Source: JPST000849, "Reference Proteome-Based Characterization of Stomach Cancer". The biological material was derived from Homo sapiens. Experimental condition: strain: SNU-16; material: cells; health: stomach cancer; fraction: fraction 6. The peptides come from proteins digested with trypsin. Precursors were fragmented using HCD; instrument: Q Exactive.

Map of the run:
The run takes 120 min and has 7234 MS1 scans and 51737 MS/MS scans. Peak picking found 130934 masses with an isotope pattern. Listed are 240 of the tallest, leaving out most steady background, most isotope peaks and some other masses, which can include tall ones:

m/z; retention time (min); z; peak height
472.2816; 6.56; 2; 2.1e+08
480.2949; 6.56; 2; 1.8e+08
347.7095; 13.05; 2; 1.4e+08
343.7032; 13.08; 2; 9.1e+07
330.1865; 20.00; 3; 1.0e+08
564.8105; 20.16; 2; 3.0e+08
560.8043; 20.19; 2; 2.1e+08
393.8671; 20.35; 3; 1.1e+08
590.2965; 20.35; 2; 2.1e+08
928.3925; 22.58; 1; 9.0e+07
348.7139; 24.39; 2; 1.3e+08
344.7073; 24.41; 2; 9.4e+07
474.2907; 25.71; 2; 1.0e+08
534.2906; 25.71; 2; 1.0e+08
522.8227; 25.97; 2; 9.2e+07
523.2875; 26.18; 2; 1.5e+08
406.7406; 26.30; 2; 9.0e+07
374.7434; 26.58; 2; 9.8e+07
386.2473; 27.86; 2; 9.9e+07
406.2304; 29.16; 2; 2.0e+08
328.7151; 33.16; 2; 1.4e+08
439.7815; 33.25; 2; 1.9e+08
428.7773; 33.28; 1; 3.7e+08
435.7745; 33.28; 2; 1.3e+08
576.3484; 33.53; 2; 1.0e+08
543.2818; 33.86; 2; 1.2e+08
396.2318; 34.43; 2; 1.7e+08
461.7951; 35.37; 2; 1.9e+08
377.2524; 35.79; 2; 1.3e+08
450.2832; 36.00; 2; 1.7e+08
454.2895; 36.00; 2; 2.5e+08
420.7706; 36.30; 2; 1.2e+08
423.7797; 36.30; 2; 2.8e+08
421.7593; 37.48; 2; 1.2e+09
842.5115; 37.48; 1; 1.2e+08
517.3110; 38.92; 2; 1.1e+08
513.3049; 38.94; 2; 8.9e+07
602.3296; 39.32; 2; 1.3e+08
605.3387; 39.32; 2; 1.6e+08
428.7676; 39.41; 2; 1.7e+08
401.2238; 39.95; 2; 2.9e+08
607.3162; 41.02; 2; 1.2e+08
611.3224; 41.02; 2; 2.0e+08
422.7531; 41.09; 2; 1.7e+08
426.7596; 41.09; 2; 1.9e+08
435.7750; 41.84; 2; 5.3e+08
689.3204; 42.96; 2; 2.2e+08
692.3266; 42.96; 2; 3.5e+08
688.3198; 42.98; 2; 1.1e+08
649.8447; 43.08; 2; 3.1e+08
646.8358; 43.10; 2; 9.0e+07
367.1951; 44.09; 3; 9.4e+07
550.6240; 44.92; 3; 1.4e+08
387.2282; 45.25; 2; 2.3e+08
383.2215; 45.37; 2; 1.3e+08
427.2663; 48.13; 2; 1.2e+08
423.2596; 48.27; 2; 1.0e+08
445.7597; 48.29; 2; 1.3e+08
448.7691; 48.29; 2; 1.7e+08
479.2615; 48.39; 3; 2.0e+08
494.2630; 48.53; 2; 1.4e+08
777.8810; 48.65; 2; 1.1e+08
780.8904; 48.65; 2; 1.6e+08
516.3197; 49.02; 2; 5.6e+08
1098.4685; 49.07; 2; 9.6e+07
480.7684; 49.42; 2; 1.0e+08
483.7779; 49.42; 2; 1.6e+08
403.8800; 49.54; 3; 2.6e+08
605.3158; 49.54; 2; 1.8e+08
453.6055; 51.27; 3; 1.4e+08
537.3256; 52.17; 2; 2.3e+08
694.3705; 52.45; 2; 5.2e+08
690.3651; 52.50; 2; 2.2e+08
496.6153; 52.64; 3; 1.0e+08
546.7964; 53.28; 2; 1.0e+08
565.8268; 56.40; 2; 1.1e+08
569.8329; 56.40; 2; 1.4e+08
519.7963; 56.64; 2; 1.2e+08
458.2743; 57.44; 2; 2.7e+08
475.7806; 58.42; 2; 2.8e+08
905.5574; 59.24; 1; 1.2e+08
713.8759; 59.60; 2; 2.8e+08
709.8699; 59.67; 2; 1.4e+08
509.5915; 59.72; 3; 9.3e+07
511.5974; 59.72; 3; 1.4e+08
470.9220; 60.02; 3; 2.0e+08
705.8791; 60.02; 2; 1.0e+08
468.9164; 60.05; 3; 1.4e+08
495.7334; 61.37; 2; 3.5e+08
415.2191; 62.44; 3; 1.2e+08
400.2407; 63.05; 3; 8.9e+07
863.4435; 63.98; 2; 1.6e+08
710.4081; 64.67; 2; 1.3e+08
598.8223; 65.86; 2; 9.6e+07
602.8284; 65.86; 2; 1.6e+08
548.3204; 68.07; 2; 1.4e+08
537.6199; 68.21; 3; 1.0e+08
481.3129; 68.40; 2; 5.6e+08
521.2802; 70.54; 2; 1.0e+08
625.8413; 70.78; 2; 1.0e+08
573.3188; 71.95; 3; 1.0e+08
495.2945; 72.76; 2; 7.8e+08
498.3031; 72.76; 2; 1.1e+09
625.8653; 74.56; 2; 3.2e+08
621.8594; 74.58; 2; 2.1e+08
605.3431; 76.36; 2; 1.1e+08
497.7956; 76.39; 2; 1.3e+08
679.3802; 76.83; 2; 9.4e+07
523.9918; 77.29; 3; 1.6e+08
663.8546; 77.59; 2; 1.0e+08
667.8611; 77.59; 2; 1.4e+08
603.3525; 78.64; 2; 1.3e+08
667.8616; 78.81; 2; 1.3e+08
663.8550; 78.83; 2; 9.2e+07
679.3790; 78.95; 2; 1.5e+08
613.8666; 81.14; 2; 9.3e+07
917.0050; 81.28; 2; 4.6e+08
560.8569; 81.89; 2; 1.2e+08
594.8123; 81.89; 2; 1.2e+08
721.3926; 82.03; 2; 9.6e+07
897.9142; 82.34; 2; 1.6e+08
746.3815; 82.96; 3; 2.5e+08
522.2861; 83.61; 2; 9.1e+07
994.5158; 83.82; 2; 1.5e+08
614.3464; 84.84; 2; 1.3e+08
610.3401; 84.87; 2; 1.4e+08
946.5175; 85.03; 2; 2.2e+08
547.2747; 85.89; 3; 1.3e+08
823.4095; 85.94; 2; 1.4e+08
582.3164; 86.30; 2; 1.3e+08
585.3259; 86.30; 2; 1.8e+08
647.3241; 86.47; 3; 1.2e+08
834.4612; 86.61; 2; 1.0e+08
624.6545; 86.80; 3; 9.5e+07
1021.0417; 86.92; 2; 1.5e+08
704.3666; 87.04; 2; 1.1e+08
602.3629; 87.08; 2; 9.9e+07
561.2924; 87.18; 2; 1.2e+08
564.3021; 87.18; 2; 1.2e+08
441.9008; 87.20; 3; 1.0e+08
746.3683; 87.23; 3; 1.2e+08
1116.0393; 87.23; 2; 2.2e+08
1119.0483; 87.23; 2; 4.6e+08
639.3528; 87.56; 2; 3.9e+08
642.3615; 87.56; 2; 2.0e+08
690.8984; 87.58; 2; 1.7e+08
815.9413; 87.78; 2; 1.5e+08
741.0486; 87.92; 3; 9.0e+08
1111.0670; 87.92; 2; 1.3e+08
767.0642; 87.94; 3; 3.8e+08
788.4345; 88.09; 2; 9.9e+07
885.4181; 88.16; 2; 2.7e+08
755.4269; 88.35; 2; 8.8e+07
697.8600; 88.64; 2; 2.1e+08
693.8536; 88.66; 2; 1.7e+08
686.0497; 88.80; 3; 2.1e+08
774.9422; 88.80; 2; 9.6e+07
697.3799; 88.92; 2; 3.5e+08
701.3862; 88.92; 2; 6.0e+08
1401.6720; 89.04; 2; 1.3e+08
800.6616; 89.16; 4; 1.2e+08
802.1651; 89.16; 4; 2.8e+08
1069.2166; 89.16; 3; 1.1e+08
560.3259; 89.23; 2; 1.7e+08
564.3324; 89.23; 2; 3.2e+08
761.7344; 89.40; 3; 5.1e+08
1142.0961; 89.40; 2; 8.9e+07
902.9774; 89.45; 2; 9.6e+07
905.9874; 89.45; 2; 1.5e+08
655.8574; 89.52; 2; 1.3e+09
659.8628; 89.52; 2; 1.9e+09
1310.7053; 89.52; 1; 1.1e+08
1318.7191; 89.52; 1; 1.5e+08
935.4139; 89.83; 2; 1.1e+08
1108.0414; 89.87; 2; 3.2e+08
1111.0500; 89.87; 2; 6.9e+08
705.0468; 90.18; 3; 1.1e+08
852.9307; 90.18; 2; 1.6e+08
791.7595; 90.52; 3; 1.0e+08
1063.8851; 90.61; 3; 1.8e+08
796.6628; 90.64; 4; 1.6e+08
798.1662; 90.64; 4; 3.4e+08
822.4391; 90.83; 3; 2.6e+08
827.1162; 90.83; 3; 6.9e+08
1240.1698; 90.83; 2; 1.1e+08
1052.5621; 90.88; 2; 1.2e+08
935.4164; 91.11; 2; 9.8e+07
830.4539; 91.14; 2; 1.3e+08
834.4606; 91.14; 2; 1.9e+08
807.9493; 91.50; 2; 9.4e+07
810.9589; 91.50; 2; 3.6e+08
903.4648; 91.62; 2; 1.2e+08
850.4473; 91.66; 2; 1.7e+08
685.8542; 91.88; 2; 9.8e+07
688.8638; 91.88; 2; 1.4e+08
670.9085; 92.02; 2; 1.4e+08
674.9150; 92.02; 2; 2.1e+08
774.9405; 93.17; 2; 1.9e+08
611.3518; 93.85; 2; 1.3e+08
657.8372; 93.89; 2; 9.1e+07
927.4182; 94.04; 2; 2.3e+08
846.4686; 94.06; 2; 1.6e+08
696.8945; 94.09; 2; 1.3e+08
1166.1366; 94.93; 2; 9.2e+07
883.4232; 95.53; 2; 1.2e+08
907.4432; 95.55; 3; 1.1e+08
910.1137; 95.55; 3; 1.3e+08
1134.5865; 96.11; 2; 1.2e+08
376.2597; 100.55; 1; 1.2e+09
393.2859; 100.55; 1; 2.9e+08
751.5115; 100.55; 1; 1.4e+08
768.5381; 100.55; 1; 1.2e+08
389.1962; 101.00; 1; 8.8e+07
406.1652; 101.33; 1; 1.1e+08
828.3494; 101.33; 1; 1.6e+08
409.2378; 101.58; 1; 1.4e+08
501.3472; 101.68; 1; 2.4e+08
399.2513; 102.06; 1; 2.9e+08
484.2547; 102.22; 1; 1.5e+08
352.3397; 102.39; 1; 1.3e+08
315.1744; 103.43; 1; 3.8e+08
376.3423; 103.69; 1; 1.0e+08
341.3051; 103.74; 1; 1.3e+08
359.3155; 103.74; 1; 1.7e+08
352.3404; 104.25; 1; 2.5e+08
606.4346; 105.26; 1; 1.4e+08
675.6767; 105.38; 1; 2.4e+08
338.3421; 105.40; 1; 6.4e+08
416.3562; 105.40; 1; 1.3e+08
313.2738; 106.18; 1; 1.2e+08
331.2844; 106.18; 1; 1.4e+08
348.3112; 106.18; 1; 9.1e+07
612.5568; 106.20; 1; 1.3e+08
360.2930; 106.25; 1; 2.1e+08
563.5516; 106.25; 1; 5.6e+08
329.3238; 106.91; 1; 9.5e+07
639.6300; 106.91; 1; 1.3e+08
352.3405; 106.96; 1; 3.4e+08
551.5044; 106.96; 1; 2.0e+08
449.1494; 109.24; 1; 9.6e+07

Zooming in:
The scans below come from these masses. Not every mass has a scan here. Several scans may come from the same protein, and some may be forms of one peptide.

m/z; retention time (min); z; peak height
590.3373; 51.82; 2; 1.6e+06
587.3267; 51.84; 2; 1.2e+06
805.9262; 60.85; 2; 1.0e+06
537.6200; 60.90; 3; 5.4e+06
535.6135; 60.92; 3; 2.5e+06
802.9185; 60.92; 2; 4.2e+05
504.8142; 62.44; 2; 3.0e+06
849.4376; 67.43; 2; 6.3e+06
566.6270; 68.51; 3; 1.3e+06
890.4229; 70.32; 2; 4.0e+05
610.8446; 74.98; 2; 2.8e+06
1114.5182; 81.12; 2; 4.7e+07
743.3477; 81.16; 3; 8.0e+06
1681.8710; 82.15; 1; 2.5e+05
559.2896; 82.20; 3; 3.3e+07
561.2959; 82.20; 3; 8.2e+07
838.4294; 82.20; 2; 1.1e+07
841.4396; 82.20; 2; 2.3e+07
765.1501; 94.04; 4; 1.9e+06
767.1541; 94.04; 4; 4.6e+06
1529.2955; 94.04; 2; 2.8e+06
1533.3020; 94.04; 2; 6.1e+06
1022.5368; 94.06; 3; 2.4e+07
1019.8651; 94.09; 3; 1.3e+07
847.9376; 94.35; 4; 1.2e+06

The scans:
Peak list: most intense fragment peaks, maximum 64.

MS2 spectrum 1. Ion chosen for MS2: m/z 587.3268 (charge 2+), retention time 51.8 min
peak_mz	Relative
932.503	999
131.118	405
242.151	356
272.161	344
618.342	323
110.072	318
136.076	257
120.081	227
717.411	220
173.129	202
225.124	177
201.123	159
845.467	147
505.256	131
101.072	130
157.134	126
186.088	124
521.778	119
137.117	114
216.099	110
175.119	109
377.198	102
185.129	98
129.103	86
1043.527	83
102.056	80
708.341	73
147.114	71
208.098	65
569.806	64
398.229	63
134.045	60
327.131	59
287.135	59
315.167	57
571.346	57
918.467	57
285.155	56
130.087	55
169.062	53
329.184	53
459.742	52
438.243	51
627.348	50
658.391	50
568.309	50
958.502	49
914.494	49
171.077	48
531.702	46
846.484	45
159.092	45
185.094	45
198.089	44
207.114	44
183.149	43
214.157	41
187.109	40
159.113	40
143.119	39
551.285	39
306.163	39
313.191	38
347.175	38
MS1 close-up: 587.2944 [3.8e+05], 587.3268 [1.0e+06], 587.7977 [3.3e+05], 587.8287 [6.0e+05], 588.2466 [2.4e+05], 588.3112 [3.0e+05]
Rank 1: LQSQVLQAMR
Probability correct: 0.99
Not ruled out: nothing close
Explained peaks:
imm(Q) 101.072
y1+ 175.119
a2+ 214.157
b2-NH3+ 225.124
b2+ 242.151
y2+ 306.163
internal-LQA 313.191
internal-SQV 315.167
b3+ 329.184
y3+ 377.198
y4+ 505.256
y9-H2O++ 521.778
y5+ 618.342
y6+ 717.411
y7+ 845.467
y8-H2O+ 914.494
y8+ 932.503
y9-NH3+ 1043.527

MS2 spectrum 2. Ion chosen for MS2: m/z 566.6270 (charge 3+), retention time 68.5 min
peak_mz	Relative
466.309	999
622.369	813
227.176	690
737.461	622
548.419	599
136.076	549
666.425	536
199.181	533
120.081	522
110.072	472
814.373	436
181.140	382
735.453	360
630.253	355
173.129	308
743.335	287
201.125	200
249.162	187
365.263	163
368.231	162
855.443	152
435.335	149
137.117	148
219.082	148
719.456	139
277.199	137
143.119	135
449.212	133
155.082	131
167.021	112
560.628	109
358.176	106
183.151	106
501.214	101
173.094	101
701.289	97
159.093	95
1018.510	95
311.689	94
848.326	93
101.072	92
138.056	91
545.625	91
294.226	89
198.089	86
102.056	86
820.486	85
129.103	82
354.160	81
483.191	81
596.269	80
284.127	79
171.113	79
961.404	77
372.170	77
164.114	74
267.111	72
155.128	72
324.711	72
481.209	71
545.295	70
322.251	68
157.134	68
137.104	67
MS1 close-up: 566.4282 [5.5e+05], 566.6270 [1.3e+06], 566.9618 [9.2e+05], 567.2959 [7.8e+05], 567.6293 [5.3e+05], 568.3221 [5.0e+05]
Rank 1: FSHEEIAM[Oxidation]ATVTALR[Label:13C(6)]
Probability correct: 0.99
Not ruled out: nothing close
Explained peaks:
imm(E) 102.056
imm(H) 110.072
imm(F) 120.081
internal-AT-H2O 155.082
y1-NH3+ 164.114
internal-AT 173.094
internal-TV-CO 173.129
y1+ 181.140
internal-TV 201.125
internal-AM[Oxidation] 219.082
internal-HE 267.111
y2-NH3+ 277.199
y2+ 294.226
y6-H2O++ 324.711
b3-H2O+ 354.160
y3+ 365.263
b3+ 372.170
y4+ 466.309
b8++ 481.209
b4-H2O+ 483.191
b4+ 501.214
precursor-CH4SO+++ 545.295
precursor-CH4SO+++ iso1 545.625
precursor-H2O+++ 560.628
b5+ 630.253
y6+ 666.425
y7-H2O+ 719.456
y7+ 737.461
b6+ 743.335
b7+ 814.373
b8+ 961.404

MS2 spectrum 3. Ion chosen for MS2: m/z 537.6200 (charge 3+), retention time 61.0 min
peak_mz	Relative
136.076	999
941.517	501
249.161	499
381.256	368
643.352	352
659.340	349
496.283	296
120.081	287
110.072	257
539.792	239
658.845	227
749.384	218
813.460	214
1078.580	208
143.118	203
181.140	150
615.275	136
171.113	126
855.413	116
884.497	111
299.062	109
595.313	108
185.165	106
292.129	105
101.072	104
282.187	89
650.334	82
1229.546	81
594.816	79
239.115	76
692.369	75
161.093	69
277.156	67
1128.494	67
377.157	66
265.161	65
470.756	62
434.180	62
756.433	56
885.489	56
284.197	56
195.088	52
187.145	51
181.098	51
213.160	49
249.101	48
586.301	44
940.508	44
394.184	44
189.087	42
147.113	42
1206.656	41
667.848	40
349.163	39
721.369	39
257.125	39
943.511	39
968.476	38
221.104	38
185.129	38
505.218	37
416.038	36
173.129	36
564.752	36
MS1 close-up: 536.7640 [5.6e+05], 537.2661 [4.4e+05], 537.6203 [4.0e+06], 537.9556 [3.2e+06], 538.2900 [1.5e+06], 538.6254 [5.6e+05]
Rank 1: LYQQHGAGLFDVTR[Label:13C(6)]
Probability correct: 0.99
Not ruled out: nothing close
Explained peaks:
imm(Q) 101.072
imm(H) 110.072
imm(F) 120.081
imm(Y) 136.076
internal-GL-CO 143.118
internal-GL 171.113
y1+ 181.140
internal-HG 195.088
a2+ 249.161
internal-QQ 257.125
y2-NH3+ 265.161
b2+ 277.156
y2+ 282.187
internal-YQ 292.129
y3+ 381.256
internal-QQH 394.184
y4+ 496.283
y10++ 539.792
y11-H2O++ 594.816
y11-NH3++ 595.313
y5+ 643.352
y12-H2O++ 658.845
y12-NH3++ 659.340
y12++ 667.848
y13++ 749.384
y6+ 756.433
y7+ 813.460
b8+ 855.413
y8+ 884.497
y9+ 941.517
y10+ 1078.580

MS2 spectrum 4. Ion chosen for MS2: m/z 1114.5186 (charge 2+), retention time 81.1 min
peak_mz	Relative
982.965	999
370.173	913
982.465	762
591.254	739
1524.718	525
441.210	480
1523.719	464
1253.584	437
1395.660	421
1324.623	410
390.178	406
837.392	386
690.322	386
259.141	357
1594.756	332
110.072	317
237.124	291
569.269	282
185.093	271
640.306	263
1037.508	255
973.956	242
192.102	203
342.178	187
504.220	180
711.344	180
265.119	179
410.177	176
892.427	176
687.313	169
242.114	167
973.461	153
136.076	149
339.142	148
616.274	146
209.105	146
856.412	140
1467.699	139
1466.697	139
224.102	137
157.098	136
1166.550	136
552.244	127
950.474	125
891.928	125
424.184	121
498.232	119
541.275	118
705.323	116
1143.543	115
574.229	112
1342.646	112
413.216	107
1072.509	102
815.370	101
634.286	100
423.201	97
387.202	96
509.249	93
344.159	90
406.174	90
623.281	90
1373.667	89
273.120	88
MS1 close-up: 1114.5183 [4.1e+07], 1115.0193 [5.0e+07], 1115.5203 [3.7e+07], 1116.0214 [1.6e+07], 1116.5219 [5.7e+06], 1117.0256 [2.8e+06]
Rank 1: YTPSGQAGAAASESLFVSNHAY
Probability correct: 0.99
Not ruled out: nothing close
Explained peaks:
imm(H) 110.072
imm(Y) 136.076
internal-PS-CO 157.098
internal-PS 185.093
internal-HA 209.105
internal-PSG-H2O 224.102
a2+ 237.124
internal-PSG 242.114
b2+ 265.119
internal-SGQ 273.120
internal-SNH 339.142
b3-H2O+ 344.159
internal-PSGQ 370.173
y3+ 390.178
internal-SNHA 410.177
internal-PSGQA 441.210
internal-PSGQAG 498.232
y4+ 504.220
y5-NH3+ 574.229
y5+ 591.254
b6-H2O+ 616.274
b6+ 634.286
b7-H2O+ 687.313
y6+ 690.322
b7+ 705.323
b9-H2O+ 815.370
y7+ 837.392
y8+ 950.474
y20-H2O++ 973.461
y20-NH3++ 973.956
y20++ 982.465
y20++ iso1 982.965
y9+ 1037.508
y10+ 1166.550
y11+ 1253.584
y12+ 1324.623
y13+ 1395.660
y14+ 1466.697
y14+ iso1 1467.699
y15+ 1523.719
y15+ iso1 1524.718
y16+ 1594.756

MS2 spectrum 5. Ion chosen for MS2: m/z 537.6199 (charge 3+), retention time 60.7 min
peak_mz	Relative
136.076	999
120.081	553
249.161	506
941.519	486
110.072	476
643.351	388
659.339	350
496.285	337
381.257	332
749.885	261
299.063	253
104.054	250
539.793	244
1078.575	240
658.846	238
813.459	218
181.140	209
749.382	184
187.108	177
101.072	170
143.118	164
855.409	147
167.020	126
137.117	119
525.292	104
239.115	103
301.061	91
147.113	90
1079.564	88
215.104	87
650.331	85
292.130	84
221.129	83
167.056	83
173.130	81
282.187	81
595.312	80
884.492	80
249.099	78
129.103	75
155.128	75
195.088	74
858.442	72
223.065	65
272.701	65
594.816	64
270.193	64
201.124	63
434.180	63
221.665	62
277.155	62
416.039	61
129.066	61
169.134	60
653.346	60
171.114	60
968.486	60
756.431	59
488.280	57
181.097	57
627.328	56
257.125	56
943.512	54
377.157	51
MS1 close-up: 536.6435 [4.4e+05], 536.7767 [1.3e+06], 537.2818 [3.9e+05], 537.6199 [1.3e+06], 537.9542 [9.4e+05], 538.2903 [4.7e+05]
The same precursor as scan 3 and at about the same time. The peaks in common include that scan's y5+, y6+, y7+, y8+, y9+, y10+, y10++ and y13++.
Rank 1: LYQQHGAGLFDVTR[Label:13C(6)]
Probability correct: 0.99
Not ruled out: nothing close
Explained peaks:
imm(Q) 101.072
imm(H) 110.072
imm(F) 120.081
internal-GA 129.066
imm(Y) 136.076
internal-GL-CO 143.118
internal-GL 171.114
internal-VT-CO 173.130
y1+ 181.140
internal-DV-CO 187.108
internal-HG 195.088
internal-VT 201.124
internal-DV 215.104
a2+ 249.161
internal-QQ 257.125
b2+ 277.155
y2+ 282.187
internal-YQ 292.130
y3+ 381.257
y4+ 496.285
y10++ 539.793
y11-H2O++ 594.816
y11-NH3++ 595.312
y5+ 643.351
y12-H2O++ 658.846
y12-NH3++ 659.339
y13++ 749.382
y13++ iso1 749.885
y6+ 756.431
y7+ 813.459
b8+ 855.409
y8+ 884.492
y9+ 941.519
b9+ 968.486
y10+ 1078.575

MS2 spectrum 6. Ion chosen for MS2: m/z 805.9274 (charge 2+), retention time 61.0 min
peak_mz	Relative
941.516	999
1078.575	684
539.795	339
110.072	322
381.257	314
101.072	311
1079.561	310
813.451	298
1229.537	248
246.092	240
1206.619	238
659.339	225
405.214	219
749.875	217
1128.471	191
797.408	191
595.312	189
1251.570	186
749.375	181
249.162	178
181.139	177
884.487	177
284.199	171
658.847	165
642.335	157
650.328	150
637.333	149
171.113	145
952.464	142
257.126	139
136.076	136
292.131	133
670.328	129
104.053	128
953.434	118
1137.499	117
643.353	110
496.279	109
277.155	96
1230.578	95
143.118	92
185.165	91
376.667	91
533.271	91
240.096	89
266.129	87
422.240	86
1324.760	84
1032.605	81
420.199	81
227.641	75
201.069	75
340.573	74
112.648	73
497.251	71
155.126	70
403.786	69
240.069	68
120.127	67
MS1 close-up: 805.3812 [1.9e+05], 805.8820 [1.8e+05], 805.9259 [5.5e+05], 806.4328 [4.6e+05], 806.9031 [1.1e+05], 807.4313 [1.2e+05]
Same neutral mass as scan 3, at another charge and at about the same time. Recurring here: scan 3's y4+, y5+, y7+, y8+, y9+, y10+, y10++ and y13++.
Rank 1: LYQQHGAGLFDVTR[Label:13C(6)]
Probability correct: 0.99
Not ruled out: nothing close
Explained peaks:
imm(Q) 101.072
imm(H) 110.072
imm(Y) 136.076
internal-GL-CO 143.118
internal-GL 171.113
y1+ 181.139
a2+ 249.162
internal-QQ 257.126
b2+ 277.155
internal-YQ 292.131
y3+ 381.257
b3+ 405.214
y4+ 496.279
b4+ 533.271
y10++ 539.795
y11-NH3++ 595.312
a5+ 642.335
y5+ 643.353
y12-H2O++ 658.847
y12-NH3++ 659.339
b5+ 670.328
y13++ 749.375
y13++ iso1 749.875
precursor-NH3++ 797.408
y7+ 813.451
y8+ 884.487
y9+ 941.516
y10+ 1078.575
y11+ 1206.619
b11+ 1230.578

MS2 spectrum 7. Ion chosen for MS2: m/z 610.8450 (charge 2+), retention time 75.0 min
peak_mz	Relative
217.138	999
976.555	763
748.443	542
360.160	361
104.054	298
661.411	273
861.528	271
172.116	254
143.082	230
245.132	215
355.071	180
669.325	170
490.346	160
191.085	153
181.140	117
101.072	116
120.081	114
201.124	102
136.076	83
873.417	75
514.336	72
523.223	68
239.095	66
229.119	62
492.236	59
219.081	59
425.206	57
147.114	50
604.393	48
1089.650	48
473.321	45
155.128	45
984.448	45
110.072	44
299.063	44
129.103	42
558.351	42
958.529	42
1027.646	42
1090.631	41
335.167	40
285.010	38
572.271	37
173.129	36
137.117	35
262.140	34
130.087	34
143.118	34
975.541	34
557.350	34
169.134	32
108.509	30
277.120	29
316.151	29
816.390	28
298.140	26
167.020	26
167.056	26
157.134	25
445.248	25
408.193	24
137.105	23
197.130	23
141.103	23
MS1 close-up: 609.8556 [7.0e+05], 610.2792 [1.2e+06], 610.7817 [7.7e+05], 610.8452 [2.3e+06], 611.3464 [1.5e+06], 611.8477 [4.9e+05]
Rank 1: MIDLSGNPVLR[Label:13C(6)]
Probability correct: 0.99
Not ruled out: nothing close
Explained peaks:
imm(M) 104.054
internal-PV-CO 169.134
internal-LS-CO 173.129
y1+ 181.140
internal-PV 197.130
internal-LS 201.124
a2+ 217.138
internal-ID 229.119
b2+ 245.132
internal-DLS-H2O 298.140
internal-DLS 316.151
b3+ 360.160
y4-NH3+ 473.321
y4+ 490.346
y5+ 604.393
y6+ 661.411
y7+ 748.443
y8+ 861.528
y9+ 976.555

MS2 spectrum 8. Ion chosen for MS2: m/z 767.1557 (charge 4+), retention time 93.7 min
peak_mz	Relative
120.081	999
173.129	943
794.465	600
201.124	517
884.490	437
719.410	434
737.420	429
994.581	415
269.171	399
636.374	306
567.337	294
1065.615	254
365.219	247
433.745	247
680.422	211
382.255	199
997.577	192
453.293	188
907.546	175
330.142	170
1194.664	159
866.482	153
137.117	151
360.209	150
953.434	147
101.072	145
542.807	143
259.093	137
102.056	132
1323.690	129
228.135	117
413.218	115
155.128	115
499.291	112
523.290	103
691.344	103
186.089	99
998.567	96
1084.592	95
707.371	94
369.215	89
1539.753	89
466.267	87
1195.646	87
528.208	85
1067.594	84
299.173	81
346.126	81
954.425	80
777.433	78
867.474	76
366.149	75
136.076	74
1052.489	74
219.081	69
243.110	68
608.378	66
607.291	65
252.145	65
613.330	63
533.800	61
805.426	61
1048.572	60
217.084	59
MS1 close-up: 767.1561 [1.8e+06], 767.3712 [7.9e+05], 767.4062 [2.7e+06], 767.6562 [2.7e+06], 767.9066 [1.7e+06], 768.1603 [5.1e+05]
Rank 1: TVPPAVTGITFLSGGQSEEEASINLNAINK[Label:13C(6)15N(2)]
Probability correct: 0.99
Not ruled out: nothing close
Explained peaks:
imm(Q) 101.072
imm(E) 102.056
imm(F) 120.081
y1-H2O+ 137.117
y1+ 155.128
a2+ 173.129
internal-GQ 186.089
b2+ 201.124
internal-SE 217.084
internal-IN 228.135
internal-GGQ 243.110
y2-NH3+ 252.145
internal-EE 259.093
y2+ 269.171
internal-LNA 299.173
internal-SGGQ 330.142
internal-SEE 346.126
internal-VPPA 365.219
internal-PAVT 369.215
y3+ 382.255
internal-NLNA 413.218
y4+ 453.293
b5+ 466.267
internal-PPAVTG 523.290
y5+ 567.337
y6+ 680.422
y7-NH3+ 777.433
y7+ 794.465
y8+ 907.546
y9+ 994.581
y10+ 1065.615
y11+ 1194.664
y12+ 1323.690

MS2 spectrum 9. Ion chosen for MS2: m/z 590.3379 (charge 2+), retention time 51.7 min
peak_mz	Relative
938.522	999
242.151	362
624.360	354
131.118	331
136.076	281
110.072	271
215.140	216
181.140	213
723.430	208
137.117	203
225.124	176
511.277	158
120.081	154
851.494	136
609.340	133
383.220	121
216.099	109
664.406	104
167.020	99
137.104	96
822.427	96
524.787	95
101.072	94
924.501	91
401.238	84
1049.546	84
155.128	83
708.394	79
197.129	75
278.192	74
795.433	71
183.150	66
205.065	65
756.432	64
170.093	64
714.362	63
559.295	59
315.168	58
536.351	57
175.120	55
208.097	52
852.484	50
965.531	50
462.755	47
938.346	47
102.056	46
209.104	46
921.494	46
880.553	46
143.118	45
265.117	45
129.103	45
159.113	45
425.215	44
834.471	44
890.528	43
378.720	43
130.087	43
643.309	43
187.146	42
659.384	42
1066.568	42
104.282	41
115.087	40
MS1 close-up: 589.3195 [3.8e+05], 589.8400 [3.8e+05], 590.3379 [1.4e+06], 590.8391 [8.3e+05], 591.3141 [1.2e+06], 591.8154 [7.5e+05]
Compared with scan 1, the neutral mass is about 6.02 Da heavier. The peaks in common include scan 1's b2+. Moved by the same mass: that scan's y1+ to 181.140, y3+ to 383.220, y4+ to 511.277, y5+ to 624.360, y6+ to 723.430.
Rank 1: LQSQVLQAMR[Label:13C(6)]
Probability correct: 0.99
Not ruled out: nothing close
Explained peaks:
imm(Q) 101.072
y1+ 181.140
internal-QS 216.099
b2-NH3+ 225.124
b2+ 242.151
internal-SQV 315.168
y3+ 383.220
y4+ 511.277
y9-H2O++ 524.787
y5+ 624.360
y6+ 723.430
y7+ 851.494
y8-NH3+ 921.494
y8+ 938.522
y9-NH3+ 1049.546

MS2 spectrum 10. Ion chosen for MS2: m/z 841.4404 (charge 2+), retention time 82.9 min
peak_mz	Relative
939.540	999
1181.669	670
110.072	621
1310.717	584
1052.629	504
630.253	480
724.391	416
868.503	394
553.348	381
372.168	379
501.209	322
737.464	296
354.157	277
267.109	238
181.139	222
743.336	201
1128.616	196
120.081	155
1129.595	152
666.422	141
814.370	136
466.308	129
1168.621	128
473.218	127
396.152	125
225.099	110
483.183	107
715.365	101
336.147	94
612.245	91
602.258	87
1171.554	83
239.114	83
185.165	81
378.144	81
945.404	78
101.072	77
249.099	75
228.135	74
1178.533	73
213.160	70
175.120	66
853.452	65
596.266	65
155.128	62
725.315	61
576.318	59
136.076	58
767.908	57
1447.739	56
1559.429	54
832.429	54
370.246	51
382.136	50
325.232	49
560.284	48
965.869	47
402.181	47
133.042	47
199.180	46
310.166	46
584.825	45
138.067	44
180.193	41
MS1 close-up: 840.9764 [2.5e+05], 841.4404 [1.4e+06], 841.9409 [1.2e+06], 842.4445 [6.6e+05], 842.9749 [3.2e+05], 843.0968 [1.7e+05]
Compared with scan 2, this peptide measures about 15.99 Da lighter. Recurring here: scan 2's b4+, b5+, b6+, b7+, y1+, y4+, y6+ and y7+. Moved by the same mass, divided by the ion's charge: scan 2's b8+ to 945.404, b8++ to 473.218.
Rank 1: FSHEEIAMATVTALR[Label:13C(6)]
Probability correct: 0.99
Not ruled out: nothing close
Explained peaks:
imm(H) 110.072
imm(F) 120.081
y1+ 181.139
internal-SH 225.099
internal-HE-CO 239.114
internal-HE-H2O 249.099
internal-HE 267.109
b3-H2O+ 354.157
b3+ 372.168
internal-HEE-H2O 378.144
internal-HEE 396.152
y4+ 466.308
b8++ 473.218
internal-SHEE 483.183
b4+ 501.209
a5+ 602.258
b5-H2O+ 612.245
b5+ 630.253
y6+ 666.422
y13++ 724.391
b6-H2O+ 725.315
y7+ 737.464
b6+ 743.336
y14++ 767.908
b7+ 814.370
precursor-H2O++ 832.429
y8+ 868.503
y9+ 939.540
b8+ 945.404
y10+ 1052.629
y11+ 1181.669
y12+ 1310.717

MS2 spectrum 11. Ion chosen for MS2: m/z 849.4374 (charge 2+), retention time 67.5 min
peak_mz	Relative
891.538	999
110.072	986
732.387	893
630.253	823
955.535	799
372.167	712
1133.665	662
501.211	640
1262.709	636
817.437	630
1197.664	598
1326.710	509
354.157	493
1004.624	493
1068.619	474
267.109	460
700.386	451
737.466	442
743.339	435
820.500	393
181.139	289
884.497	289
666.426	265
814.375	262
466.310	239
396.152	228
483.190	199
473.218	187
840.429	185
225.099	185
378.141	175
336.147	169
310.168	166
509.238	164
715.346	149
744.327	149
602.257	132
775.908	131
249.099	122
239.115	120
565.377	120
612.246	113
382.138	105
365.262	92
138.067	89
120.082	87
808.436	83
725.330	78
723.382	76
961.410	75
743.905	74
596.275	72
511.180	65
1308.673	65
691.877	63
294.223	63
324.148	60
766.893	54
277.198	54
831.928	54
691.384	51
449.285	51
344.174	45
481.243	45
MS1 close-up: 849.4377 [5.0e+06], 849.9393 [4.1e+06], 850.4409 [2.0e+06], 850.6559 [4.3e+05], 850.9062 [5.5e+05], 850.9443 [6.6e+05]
The same neutral mass as scan 2, at another charge. Shared peaks include scan 2's b7+, b8+, y1+, y2+, y3+, y4+, y6+ and y7+.
Rank 1: FSHEEIAM[Oxidation]ATVTALR[Label:13C(6)]
Probability correct: 0.99
Not ruled out: nothing close
Explained peaks:
imm(H) 110.072
imm(F) 120.082
y1+ 181.139
internal-SH 225.099
internal-HE-CO 239.115
internal-HE-H2O 249.099
internal-HE 267.109
y2-NH3+ 277.198
y2+ 294.223
a3+ 344.174
b3-H2O+ 354.157
y3+ 365.262
b3+ 372.167
internal-HEE-H2O 378.141
internal-HEE 396.152
y4-NH3+ 449.285
y4+ 466.310
a4+ 473.218
b4+ 501.211
internal-HEEI 509.238
y5+ 565.377
a5+ 602.257
b5-H2O+ 612.246
b5+ 630.253
y6+ 666.426
y13-CH4SO++ 700.386
a6+ 715.346
y13-H2O++ 723.382
b6-H2O+ 725.330
y13++ 732.387
y7+ 737.466
b6+ 743.339
y14-CH4SO++ 743.905
y14-H2O++ 766.893
y14++ 775.908
b7+ 814.375
precursor-CH4SO++ 817.437
y8-CH4SO+ 820.500
precursor-H2O++ 840.429
y8+ 884.497
y9-CH4SO+ 891.538
y9+ 955.535
b8+ 961.410
y10-CH4SO+ 1004.624
y10+ 1068.619
y11-CH4SO+ 1133.665
y11+ 1197.664
y12-CH4SO+ 1262.709
y12+ 1326.710

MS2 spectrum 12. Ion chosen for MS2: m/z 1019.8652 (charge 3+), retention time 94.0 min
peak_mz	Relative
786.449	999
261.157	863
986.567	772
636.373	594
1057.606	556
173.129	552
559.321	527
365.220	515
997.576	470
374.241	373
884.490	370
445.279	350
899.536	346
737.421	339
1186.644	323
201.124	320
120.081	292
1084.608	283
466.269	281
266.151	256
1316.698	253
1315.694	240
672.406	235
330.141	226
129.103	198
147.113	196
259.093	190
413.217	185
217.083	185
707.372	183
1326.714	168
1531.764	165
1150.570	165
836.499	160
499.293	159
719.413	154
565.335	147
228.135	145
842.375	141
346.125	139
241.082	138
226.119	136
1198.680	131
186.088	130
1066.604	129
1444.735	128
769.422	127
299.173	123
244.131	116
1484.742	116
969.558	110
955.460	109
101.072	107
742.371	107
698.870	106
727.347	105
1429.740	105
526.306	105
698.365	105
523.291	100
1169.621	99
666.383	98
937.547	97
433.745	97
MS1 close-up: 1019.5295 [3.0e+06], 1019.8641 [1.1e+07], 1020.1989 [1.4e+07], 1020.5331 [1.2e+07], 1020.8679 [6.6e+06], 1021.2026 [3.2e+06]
Against scan 8, the neutral mass is about 8.02 Da lighter. Shared peaks include that scan's b2+ and b5+. Moved by the same mass: that scan's y1+ to 147.113, y2+ to 261.157, y3+ to 374.241, y4+ to 445.279, y5+ to 559.321.
Rank 1: TVPPAVTGITFLSGGQSEEEASINLNAINK
Probability correct: 0.99
Not ruled out: nothing close
Explained peaks:
imm(Q) 101.072
imm(F) 120.081
y1-H2O+ 129.103
y1+ 147.113
a2+ 173.129
internal-GQ 186.088
b2+ 201.124
internal-SE 217.083
internal-IN 228.135
internal-EE-H2O 241.082
y2-NH3+ 244.131
internal-EE 259.093
y2+ 261.157
internal-PPA 266.151
internal-LNA 299.173
internal-SGGQ 330.141
internal-SEE 346.125
internal-VPPA 365.220
y3+ 374.241
internal-NLNA 413.217
y4+ 445.279
b5+ 466.269
internal-PPAVTG 523.291
y5+ 559.321
b6+ 565.335
b7+ 666.383
y6+ 672.406
y7-NH3+ 769.422
y7+ 786.449
y8+ 899.536
b10+ 937.547
y9+ 986.567
y10+ 1057.606
b11-H2O+ 1066.604
b11+ 1084.608
y11-NH3+ 1169.621
y11+ 1186.644
y12+ 1315.694
y12+ iso1 1316.698
y13+ 1444.735
y14+ 1531.764

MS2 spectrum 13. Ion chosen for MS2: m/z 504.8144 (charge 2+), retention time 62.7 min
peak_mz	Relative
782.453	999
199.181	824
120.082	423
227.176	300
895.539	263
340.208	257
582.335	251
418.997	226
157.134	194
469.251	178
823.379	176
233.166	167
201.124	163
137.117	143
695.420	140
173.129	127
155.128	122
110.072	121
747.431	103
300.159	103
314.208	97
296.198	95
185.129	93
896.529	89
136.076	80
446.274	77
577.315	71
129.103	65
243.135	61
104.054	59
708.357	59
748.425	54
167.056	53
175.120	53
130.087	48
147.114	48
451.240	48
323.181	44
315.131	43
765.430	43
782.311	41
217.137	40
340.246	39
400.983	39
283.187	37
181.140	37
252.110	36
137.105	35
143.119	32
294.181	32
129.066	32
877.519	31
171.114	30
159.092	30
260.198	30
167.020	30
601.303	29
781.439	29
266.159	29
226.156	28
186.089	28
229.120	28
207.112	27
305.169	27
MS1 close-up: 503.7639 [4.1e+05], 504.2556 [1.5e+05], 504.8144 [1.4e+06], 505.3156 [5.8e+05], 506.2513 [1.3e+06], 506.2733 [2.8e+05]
Rank 1: ILSLLEGQK[Label:13C(6)15N(2)]
Probability correct: 0.99
Not ruled out: nothing close
Explained peaks:
y1-H2O+ 137.117
y1+ 155.128
internal-LS-CO 173.129
internal-GQ 186.089
a2+ 199.181
internal-LS 201.124
b2+ 227.176
internal-LE 243.135
y2-NH3+ 266.159
y2+ 283.187
b3-H2O+ 296.198
internal-LEG 300.159
b3+ 314.208
internal-EGQ 315.131
y3-NH3+ 323.181
y3+ 340.208
y4-H2O+ 451.240
y4+ 469.251
y5+ 582.335
y6+ 695.420
y7-NH3+ 765.430
y7+ 782.453
y8-H2O+ 877.519
y8+ 895.539

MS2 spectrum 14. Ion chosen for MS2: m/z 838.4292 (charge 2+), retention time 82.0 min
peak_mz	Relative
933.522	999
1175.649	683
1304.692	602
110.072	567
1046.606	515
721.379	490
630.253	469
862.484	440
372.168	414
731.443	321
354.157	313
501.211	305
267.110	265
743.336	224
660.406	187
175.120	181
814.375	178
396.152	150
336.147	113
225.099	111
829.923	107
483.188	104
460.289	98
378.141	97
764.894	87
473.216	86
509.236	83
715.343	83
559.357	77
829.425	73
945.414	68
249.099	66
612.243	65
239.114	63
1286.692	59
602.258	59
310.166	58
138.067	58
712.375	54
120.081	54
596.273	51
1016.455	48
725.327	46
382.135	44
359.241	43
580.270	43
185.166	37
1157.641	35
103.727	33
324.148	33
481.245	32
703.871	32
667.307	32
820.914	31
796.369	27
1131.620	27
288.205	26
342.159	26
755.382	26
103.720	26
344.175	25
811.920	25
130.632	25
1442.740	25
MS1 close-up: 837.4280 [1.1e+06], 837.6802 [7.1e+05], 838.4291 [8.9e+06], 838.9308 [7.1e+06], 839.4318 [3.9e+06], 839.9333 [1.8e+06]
Compared with scan 10, this peptide measures about 6.02 Da lighter. Recurring here: that scan's b3+, b4+, b5+, b6+, b7+, b8+ and b8++. Moved by the same mass: scan 10's y1+ to 175.120, y4+ to 460.289, y6+ to 660.406, y7+ to 731.443, y8+ to 862.484.
Rank 1: FSHEEIAMATVTALR
Probability correct: 0.99
Not ruled out: nothing close
Explained peaks:
imm(H) 110.072
imm(F) 120.081
y1+ 175.120
internal-SH 225.099
internal-HE-CO 239.114
internal-HE-H2O 249.099
internal-HE 267.110
y2+ 288.205
a3+ 344.175
b3-H2O+ 354.157
y3+ 359.241
b3+ 372.168
internal-HEE-H2O 378.141
internal-HEE 396.152
y4+ 460.289
b8++ 473.216
internal-SHEE 483.188
b4+ 501.211
internal-HEEI 509.236
y5+ 559.357
a5+ 602.258
b5-H2O+ 612.243
b5+ 630.253
y6+ 660.406
y13-H2O++ 712.375
a6+ 715.343
y13++ 721.379
b6-H2O+ 725.327
y7+ 731.443
b6+ 743.336
y14++ 764.894
b7-H2O+ 796.369
b7+ 814.375
precursor-H2O++ 829.425
precursor-NH3++ 829.923
y8+ 862.484
y9+ 933.522
b8+ 945.414
b9+ 1016.455
y10+ 1046.606
y11-H2O+ 1157.641
y11+ 1175.649
y12-H2O+ 1286.692
y12+ 1304.692

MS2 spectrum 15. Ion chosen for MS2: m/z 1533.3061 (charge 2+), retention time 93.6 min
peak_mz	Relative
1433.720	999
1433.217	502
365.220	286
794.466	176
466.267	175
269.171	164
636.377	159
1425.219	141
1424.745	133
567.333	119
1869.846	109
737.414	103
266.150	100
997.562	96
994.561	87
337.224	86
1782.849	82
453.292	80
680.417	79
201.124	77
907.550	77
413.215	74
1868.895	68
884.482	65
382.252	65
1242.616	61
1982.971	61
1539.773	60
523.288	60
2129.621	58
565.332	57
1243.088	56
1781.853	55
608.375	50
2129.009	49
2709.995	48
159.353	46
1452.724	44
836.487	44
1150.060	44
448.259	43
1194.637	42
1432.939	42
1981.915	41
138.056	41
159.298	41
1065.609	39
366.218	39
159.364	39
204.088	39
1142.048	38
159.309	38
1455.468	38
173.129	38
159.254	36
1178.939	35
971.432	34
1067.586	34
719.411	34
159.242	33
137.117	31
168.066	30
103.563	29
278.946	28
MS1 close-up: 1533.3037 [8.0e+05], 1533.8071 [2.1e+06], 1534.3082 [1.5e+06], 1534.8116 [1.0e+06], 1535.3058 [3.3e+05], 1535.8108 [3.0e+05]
The same neutral mass as scan 8, in a different charge state and at about the same time. Shared peaks include that scan's y3+, y4+, y5+, y6+, y7+, y8+, y9+ and y10+.
Rank 1: TVPPAVTGITFLSGGQSEEEASINLNAINK[Label:13C(6)15N(2)]
Probability correct: 0.99
Not ruled out: nothing close
Explained peaks:
y1-H2O+ 137.117
a2+ 173.129
b2+ 201.124
internal-PPA 266.150
y2+ 269.171
y3-NH3+ 365.220
y3+ 382.252
internal-NLNA 413.215
b5-H2O+ 448.259
y4+ 453.292
b5+ 466.267
internal-PPAVTG 523.288
b6+ 565.332
y5+ 567.333
y6+ 680.417
y7+ 794.466
b9+ 836.487
y8+ 907.550
y9+ 994.561
y10+ 1065.609
y11+ 1194.637
y24-NH3++ 1242.616
y28-NH3++ 1424.745
y28++ 1433.217
y28++ iso1 1433.720
y13+ 1452.724
y14+ 1539.773
y17+ 1781.853
y17+ iso1 1782.849
y18+ 1868.895
b20-H2O+ 1982.971

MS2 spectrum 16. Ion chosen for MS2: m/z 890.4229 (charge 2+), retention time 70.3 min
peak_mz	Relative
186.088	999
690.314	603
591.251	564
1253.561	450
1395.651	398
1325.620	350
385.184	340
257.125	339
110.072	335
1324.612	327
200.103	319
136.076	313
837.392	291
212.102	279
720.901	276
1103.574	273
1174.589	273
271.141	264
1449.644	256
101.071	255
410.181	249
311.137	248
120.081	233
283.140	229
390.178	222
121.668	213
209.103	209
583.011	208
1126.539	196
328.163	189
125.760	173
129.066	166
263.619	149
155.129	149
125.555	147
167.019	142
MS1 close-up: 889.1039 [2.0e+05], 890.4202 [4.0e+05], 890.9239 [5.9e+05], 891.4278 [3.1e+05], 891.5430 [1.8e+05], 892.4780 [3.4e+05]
Compared with scan 4, the neutral mass is about 448.19 Da lighter. The peaks in common include scan 4's y3+, y5+, y6+, y7+, y11+, y12+ and y13+. Moved by the same mass: that scan's b6+ to 186.088 (b2+ here), b7+ to 257.125 (b3+ here).
Rank 1: GQAGAAASESLFVSNHAY
Probability correct: 0.99
Not ruled out: nothing close
Explained peaks:
imm(Q) 101.071
imm(H) 110.072
imm(F) 120.081
internal-AG 129.066
imm(Y) 136.076
b2+ 186.088
internal-QA 200.103
internal-HA 209.103
b3+ 257.125
internal-AGAA 271.141
internal-QAGA 328.163
b5+ 385.184
y3+ 390.178
internal-SNHA 410.181
y5+ 591.251
y6+ 690.314
y7+ 837.392
y11+ 1253.561
y12+ 1324.612
y12+ iso1 1325.620
y13+ 1395.651
y14-NH3+ 1449.644

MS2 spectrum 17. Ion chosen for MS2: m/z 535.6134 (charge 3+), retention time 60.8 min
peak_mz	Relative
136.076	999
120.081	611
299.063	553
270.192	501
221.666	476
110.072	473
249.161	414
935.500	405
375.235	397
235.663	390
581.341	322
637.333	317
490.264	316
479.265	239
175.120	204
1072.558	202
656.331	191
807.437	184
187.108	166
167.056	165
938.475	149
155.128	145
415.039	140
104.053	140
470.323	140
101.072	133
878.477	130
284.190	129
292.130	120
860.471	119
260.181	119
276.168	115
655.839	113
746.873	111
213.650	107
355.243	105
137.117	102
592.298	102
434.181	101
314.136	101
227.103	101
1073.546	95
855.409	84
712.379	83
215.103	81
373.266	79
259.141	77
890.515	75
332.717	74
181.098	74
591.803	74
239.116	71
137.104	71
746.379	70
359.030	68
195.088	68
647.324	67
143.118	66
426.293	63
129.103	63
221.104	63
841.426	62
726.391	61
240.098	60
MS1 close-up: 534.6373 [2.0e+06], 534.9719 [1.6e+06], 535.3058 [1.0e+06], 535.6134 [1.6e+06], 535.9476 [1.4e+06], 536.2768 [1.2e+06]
Against scan 5, the neutral mass is about 6.02 Da lighter. The peaks in common include that scan's b8+. Moved by the same mass: scan 5's y1+ to 175.120, y2+ to 276.168, y3+ to 375.235, y4+ to 490.264, y5+ to 637.333.
Rank 1: LYQQHGAGLFDVTR
Probability correct: 0.99
Not ruled out: nothing close
Explained peaks:
imm(Q) 101.072
imm(H) 110.072
imm(F) 120.081
imm(Y) 136.076
y1+ 175.120
internal-DV-CO 187.108
internal-HG 195.088
internal-DV 215.103
a2+ 249.161
y2+ 276.168
internal-YQ 292.130
y3+ 375.235
y4+ 490.264
y11-H2O++ 591.803
y11-NH3++ 592.298
y5+ 637.333
y12-H2O++ 655.839
b12-H2O++ 656.331
y13++ 746.379
y7+ 807.437
b8+ 855.409
y8-H2O+ 860.471
y8+ 878.477
y9+ 935.500
y10+ 1072.558

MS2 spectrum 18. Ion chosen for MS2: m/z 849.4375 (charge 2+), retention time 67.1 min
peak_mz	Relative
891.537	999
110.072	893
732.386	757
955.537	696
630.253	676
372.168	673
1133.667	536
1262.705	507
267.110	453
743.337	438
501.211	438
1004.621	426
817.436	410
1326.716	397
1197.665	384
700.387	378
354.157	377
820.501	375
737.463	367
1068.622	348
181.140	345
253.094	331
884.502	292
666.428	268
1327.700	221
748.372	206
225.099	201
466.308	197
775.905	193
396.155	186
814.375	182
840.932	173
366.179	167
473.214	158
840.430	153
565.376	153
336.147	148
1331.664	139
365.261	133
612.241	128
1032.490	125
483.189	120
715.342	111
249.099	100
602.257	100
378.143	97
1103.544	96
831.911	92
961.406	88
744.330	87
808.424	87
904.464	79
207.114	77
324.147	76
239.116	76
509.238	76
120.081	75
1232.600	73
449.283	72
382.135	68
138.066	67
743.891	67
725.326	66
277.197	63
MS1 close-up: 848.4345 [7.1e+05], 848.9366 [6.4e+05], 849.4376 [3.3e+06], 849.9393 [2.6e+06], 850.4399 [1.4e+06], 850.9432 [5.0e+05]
The same precursor as scan 11 and at about the same time. Recurring here: scan 11's y7+, y8+, y9+, y10+, y11+, y12+, y13++ and y14++.
Rank 1: FSHEEIAM[Oxidation]ATVTALR[Label:13C(6)]
Probability correct: 0.99
Not ruled out: nothing close
Explained peaks:
imm(H) 110.072
imm(F) 120.081
y1+ 181.140
a2+ 207.114
internal-SH 225.099
internal-HE-CO 239.116
internal-HE-H2O 249.099
internal-HE 267.110
y2-NH3+ 277.197
b3-H2O+ 354.157
y3+ 365.261
b3+ 372.168
internal-HEE-H2O 378.143
internal-HEE 396.155
y4-NH3+ 449.283
y4+ 466.308
a4+ 473.214
internal-SHEE 483.189
b4+ 501.211
internal-HEEI 509.238
y5+ 565.376
a5+ 602.257
b5-H2O+ 612.241
b5+ 630.253
y6+ 666.428
y13-CH4SO++ 700.387
a6+ 715.342
b6-H2O+ 725.326
y13++ 732.386
y7+ 737.463
b6+ 743.337
y14++ 775.905
b7+ 814.375
precursor-CH4SO++ 817.436
y8-CH4SO+ 820.501
precursor-H2O++ 840.430
precursor-NH3++ 840.932
y8+ 884.502
y9-CH4SO+ 891.537
y9+ 955.537
b8+ 961.406
y10-CH4SO+ 1004.621
y10+ 1068.622
y11-CH4SO+ 1133.667
y11+ 1197.665
y12-CH4SO+ 1262.705
y12+ 1326.716

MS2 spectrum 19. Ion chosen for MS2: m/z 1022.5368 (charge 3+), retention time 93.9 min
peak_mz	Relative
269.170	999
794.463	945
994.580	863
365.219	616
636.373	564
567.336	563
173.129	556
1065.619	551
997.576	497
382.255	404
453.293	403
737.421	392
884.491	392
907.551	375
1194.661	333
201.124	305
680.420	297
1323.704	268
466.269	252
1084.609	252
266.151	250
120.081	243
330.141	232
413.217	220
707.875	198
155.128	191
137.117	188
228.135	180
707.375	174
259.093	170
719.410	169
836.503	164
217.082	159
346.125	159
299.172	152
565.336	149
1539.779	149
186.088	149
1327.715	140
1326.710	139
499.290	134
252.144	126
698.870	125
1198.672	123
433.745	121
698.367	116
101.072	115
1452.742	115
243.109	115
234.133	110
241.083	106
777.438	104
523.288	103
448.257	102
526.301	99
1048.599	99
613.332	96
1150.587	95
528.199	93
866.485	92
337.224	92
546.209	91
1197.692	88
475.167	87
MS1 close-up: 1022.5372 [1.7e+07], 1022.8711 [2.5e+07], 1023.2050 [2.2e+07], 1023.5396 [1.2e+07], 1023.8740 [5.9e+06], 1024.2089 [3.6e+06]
The same neutral mass as scan 8, at another charge and at about the same time. Recurring here: that scan's y5+, y6+, y7+, y8+, y9+, y10+, y11+ and y12+.
Rank 1: TVPPAVTGITFLSGGQSEEEASINLNAINK[Label:13C(6)15N(2)]
Probability correct: 0.99
Not ruled out: nothing close
Explained peaks:
imm(Q) 101.072
imm(F) 120.081
y1-H2O+ 137.117
y1+ 155.128
a2+ 173.129
internal-GQ 186.088
b2+ 201.124
internal-SE 217.082
internal-IN 228.135
internal-EE-H2O 241.083
internal-GGQ 243.109
y2-NH3+ 252.144
internal-EE 259.093
internal-PPA 266.151
y2+ 269.170
internal-LNA 299.172
internal-SGGQ 330.141
internal-SEE 346.125
internal-VPPA 365.219
y3+ 382.255
internal-NLNA 413.217
b5-H2O+ 448.257
y4+ 453.293
b5+ 466.269
internal-SEEE 475.167
internal-PPAVTG 523.288
b6+ 565.336
y5+ 567.336
y6+ 680.420
y7-NH3+ 777.438
y7+ 794.463
y8+ 907.551
y9+ 994.580
y10-NH3+ 1048.599
y10+ 1065.619
b11+ 1084.609
y11+ 1194.661
b12+ 1197.692
y12+ 1323.704
y13+ 1452.742
y14+ 1539.779

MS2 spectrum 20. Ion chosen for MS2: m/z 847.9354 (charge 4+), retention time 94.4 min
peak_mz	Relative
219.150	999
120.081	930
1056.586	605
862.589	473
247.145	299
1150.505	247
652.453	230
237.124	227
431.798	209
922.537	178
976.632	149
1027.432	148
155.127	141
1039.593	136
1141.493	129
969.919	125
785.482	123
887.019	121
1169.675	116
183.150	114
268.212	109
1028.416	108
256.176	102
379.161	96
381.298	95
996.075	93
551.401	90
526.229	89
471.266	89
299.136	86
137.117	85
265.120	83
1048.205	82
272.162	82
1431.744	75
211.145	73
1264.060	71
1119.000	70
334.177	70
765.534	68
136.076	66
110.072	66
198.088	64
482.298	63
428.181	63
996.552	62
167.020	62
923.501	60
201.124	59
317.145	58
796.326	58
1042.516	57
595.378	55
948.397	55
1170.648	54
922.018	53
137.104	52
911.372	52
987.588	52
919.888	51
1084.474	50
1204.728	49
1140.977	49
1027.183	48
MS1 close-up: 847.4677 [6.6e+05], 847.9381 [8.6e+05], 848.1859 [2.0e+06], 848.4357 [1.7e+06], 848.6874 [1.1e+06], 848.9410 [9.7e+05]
Rank 1: FVSAIEGM[Oxidation]HPNQEDHETFVDINPLTGIILK[Label:13C(6)15N(2)]
Probability correct: 0.90
Not ruled out: nothing close
Explained peaks:
imm(H) 110.072
imm(F) 120.081
y1-H2O+ 137.117
y1+ 155.127
internal-PL-CO 183.150
internal-PL 211.145
a2+ 219.150
b2+ 247.145
y2+ 268.212
internal-SAI 272.162
b3+ 334.177
y3+ 381.298
y8++ 431.798
internal-PLTGI 482.298
y5+ 551.401
y6+ 652.453
y7+ 765.534
y8+ 862.589
b17++ 969.919
y9+ 976.632
y28+++ 1048.205
b19-NH3++ 1084.474
b20-H2O++ 1141.493
b20++ 1150.505
b22++ 1264.060

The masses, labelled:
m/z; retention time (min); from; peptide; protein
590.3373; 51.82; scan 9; LQSQVLQAMR[Label:13C(6)]; NDUFAF3
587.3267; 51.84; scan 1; LQSQVLQAMR; NDUFAF3
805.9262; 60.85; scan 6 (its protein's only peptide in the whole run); LYQQHGAGLFDVTR[Label:13C(6)]; TPP1 (rests on one peptide)
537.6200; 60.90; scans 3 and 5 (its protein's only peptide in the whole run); LYQQHGAGLFDVTR[Label:13C(6)]; TPP1 (rests on one peptide)
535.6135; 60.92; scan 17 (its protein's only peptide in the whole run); LYQQHGAGLFDVTR; TPP1 (rests on one peptide)
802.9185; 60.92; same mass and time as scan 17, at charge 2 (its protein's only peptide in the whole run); LYQQHGAGLFDVTR; TPP1 (rests on one peptide)
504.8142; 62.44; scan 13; ILSLLEGQK[Label:13C(6)15N(2)]; ALDH3A2
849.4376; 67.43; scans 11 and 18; FSHEEIAM[Oxidation]ATVTALR[Label:13C(6)]; ALDOA
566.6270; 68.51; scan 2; FSHEEIAM[Oxidation]ATVTALR[Label:13C(6)]; ALDOA
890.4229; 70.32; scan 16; GQAGAAASESLFVSNHAY; ALDOA
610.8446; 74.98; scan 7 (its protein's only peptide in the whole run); MIDLSGNPVLR[Label:13C(6)]; CDIPT (rests on one peptide)
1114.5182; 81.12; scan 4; YTPSGQAGAAASESLFVSNHAY; ALDOA
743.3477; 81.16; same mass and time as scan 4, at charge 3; YTPSGQAGAAASESLFVSNHAY; ALDOA
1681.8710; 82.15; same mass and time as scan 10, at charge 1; FSHEEIAMATVTALR[Label:13C(6)]; ALDOA
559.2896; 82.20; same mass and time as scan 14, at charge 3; FSHEEIAMATVTALR; ALDOA
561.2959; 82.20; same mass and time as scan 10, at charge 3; FSHEEIAMATVTALR[Label:13C(6)]; ALDOA
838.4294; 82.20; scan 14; FSHEEIAMATVTALR; ALDOA
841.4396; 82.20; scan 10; FSHEEIAMATVTALR[Label:13C(6)]; ALDOA
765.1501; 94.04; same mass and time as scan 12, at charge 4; TVPPAVTGITFLSGGQSEEEASINLNAINK; ALDOA
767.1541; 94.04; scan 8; TVPPAVTGITFLSGGQSEEEASINLNAINK[Label:13C(6)15N(2)]; ALDOA
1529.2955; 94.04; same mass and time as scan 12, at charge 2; TVPPAVTGITFLSGGQSEEEASINLNAINK; ALDOA
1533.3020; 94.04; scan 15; TVPPAVTGITFLSGGQSEEEASINLNAINK[Label:13C(6)15N(2)]; ALDOA
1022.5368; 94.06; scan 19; TVPPAVTGITFLSGGQSEEEASINLNAINK[Label:13C(6)15N(2)]; ALDOA
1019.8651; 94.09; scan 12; TVPPAVTGITFLSGGQSEEEASINLNAINK; ALDOA
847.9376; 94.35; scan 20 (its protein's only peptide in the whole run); FVSAIEGM[Oxidation]HPNQEDHETFVDINPLTGIILK[Label:13C(6)15N(2)]; SCARB2 (rests on one peptide)

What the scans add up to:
- Scans 2, 4, 8, 10, 11, 12, 14, 15, 16, 18 and 19: 4 peptides of Fructose-bisphosphate aldolase A (ALDOA, P04075). These scans cover residues 244-258, 260-289 and 343-364 of its 364 residues.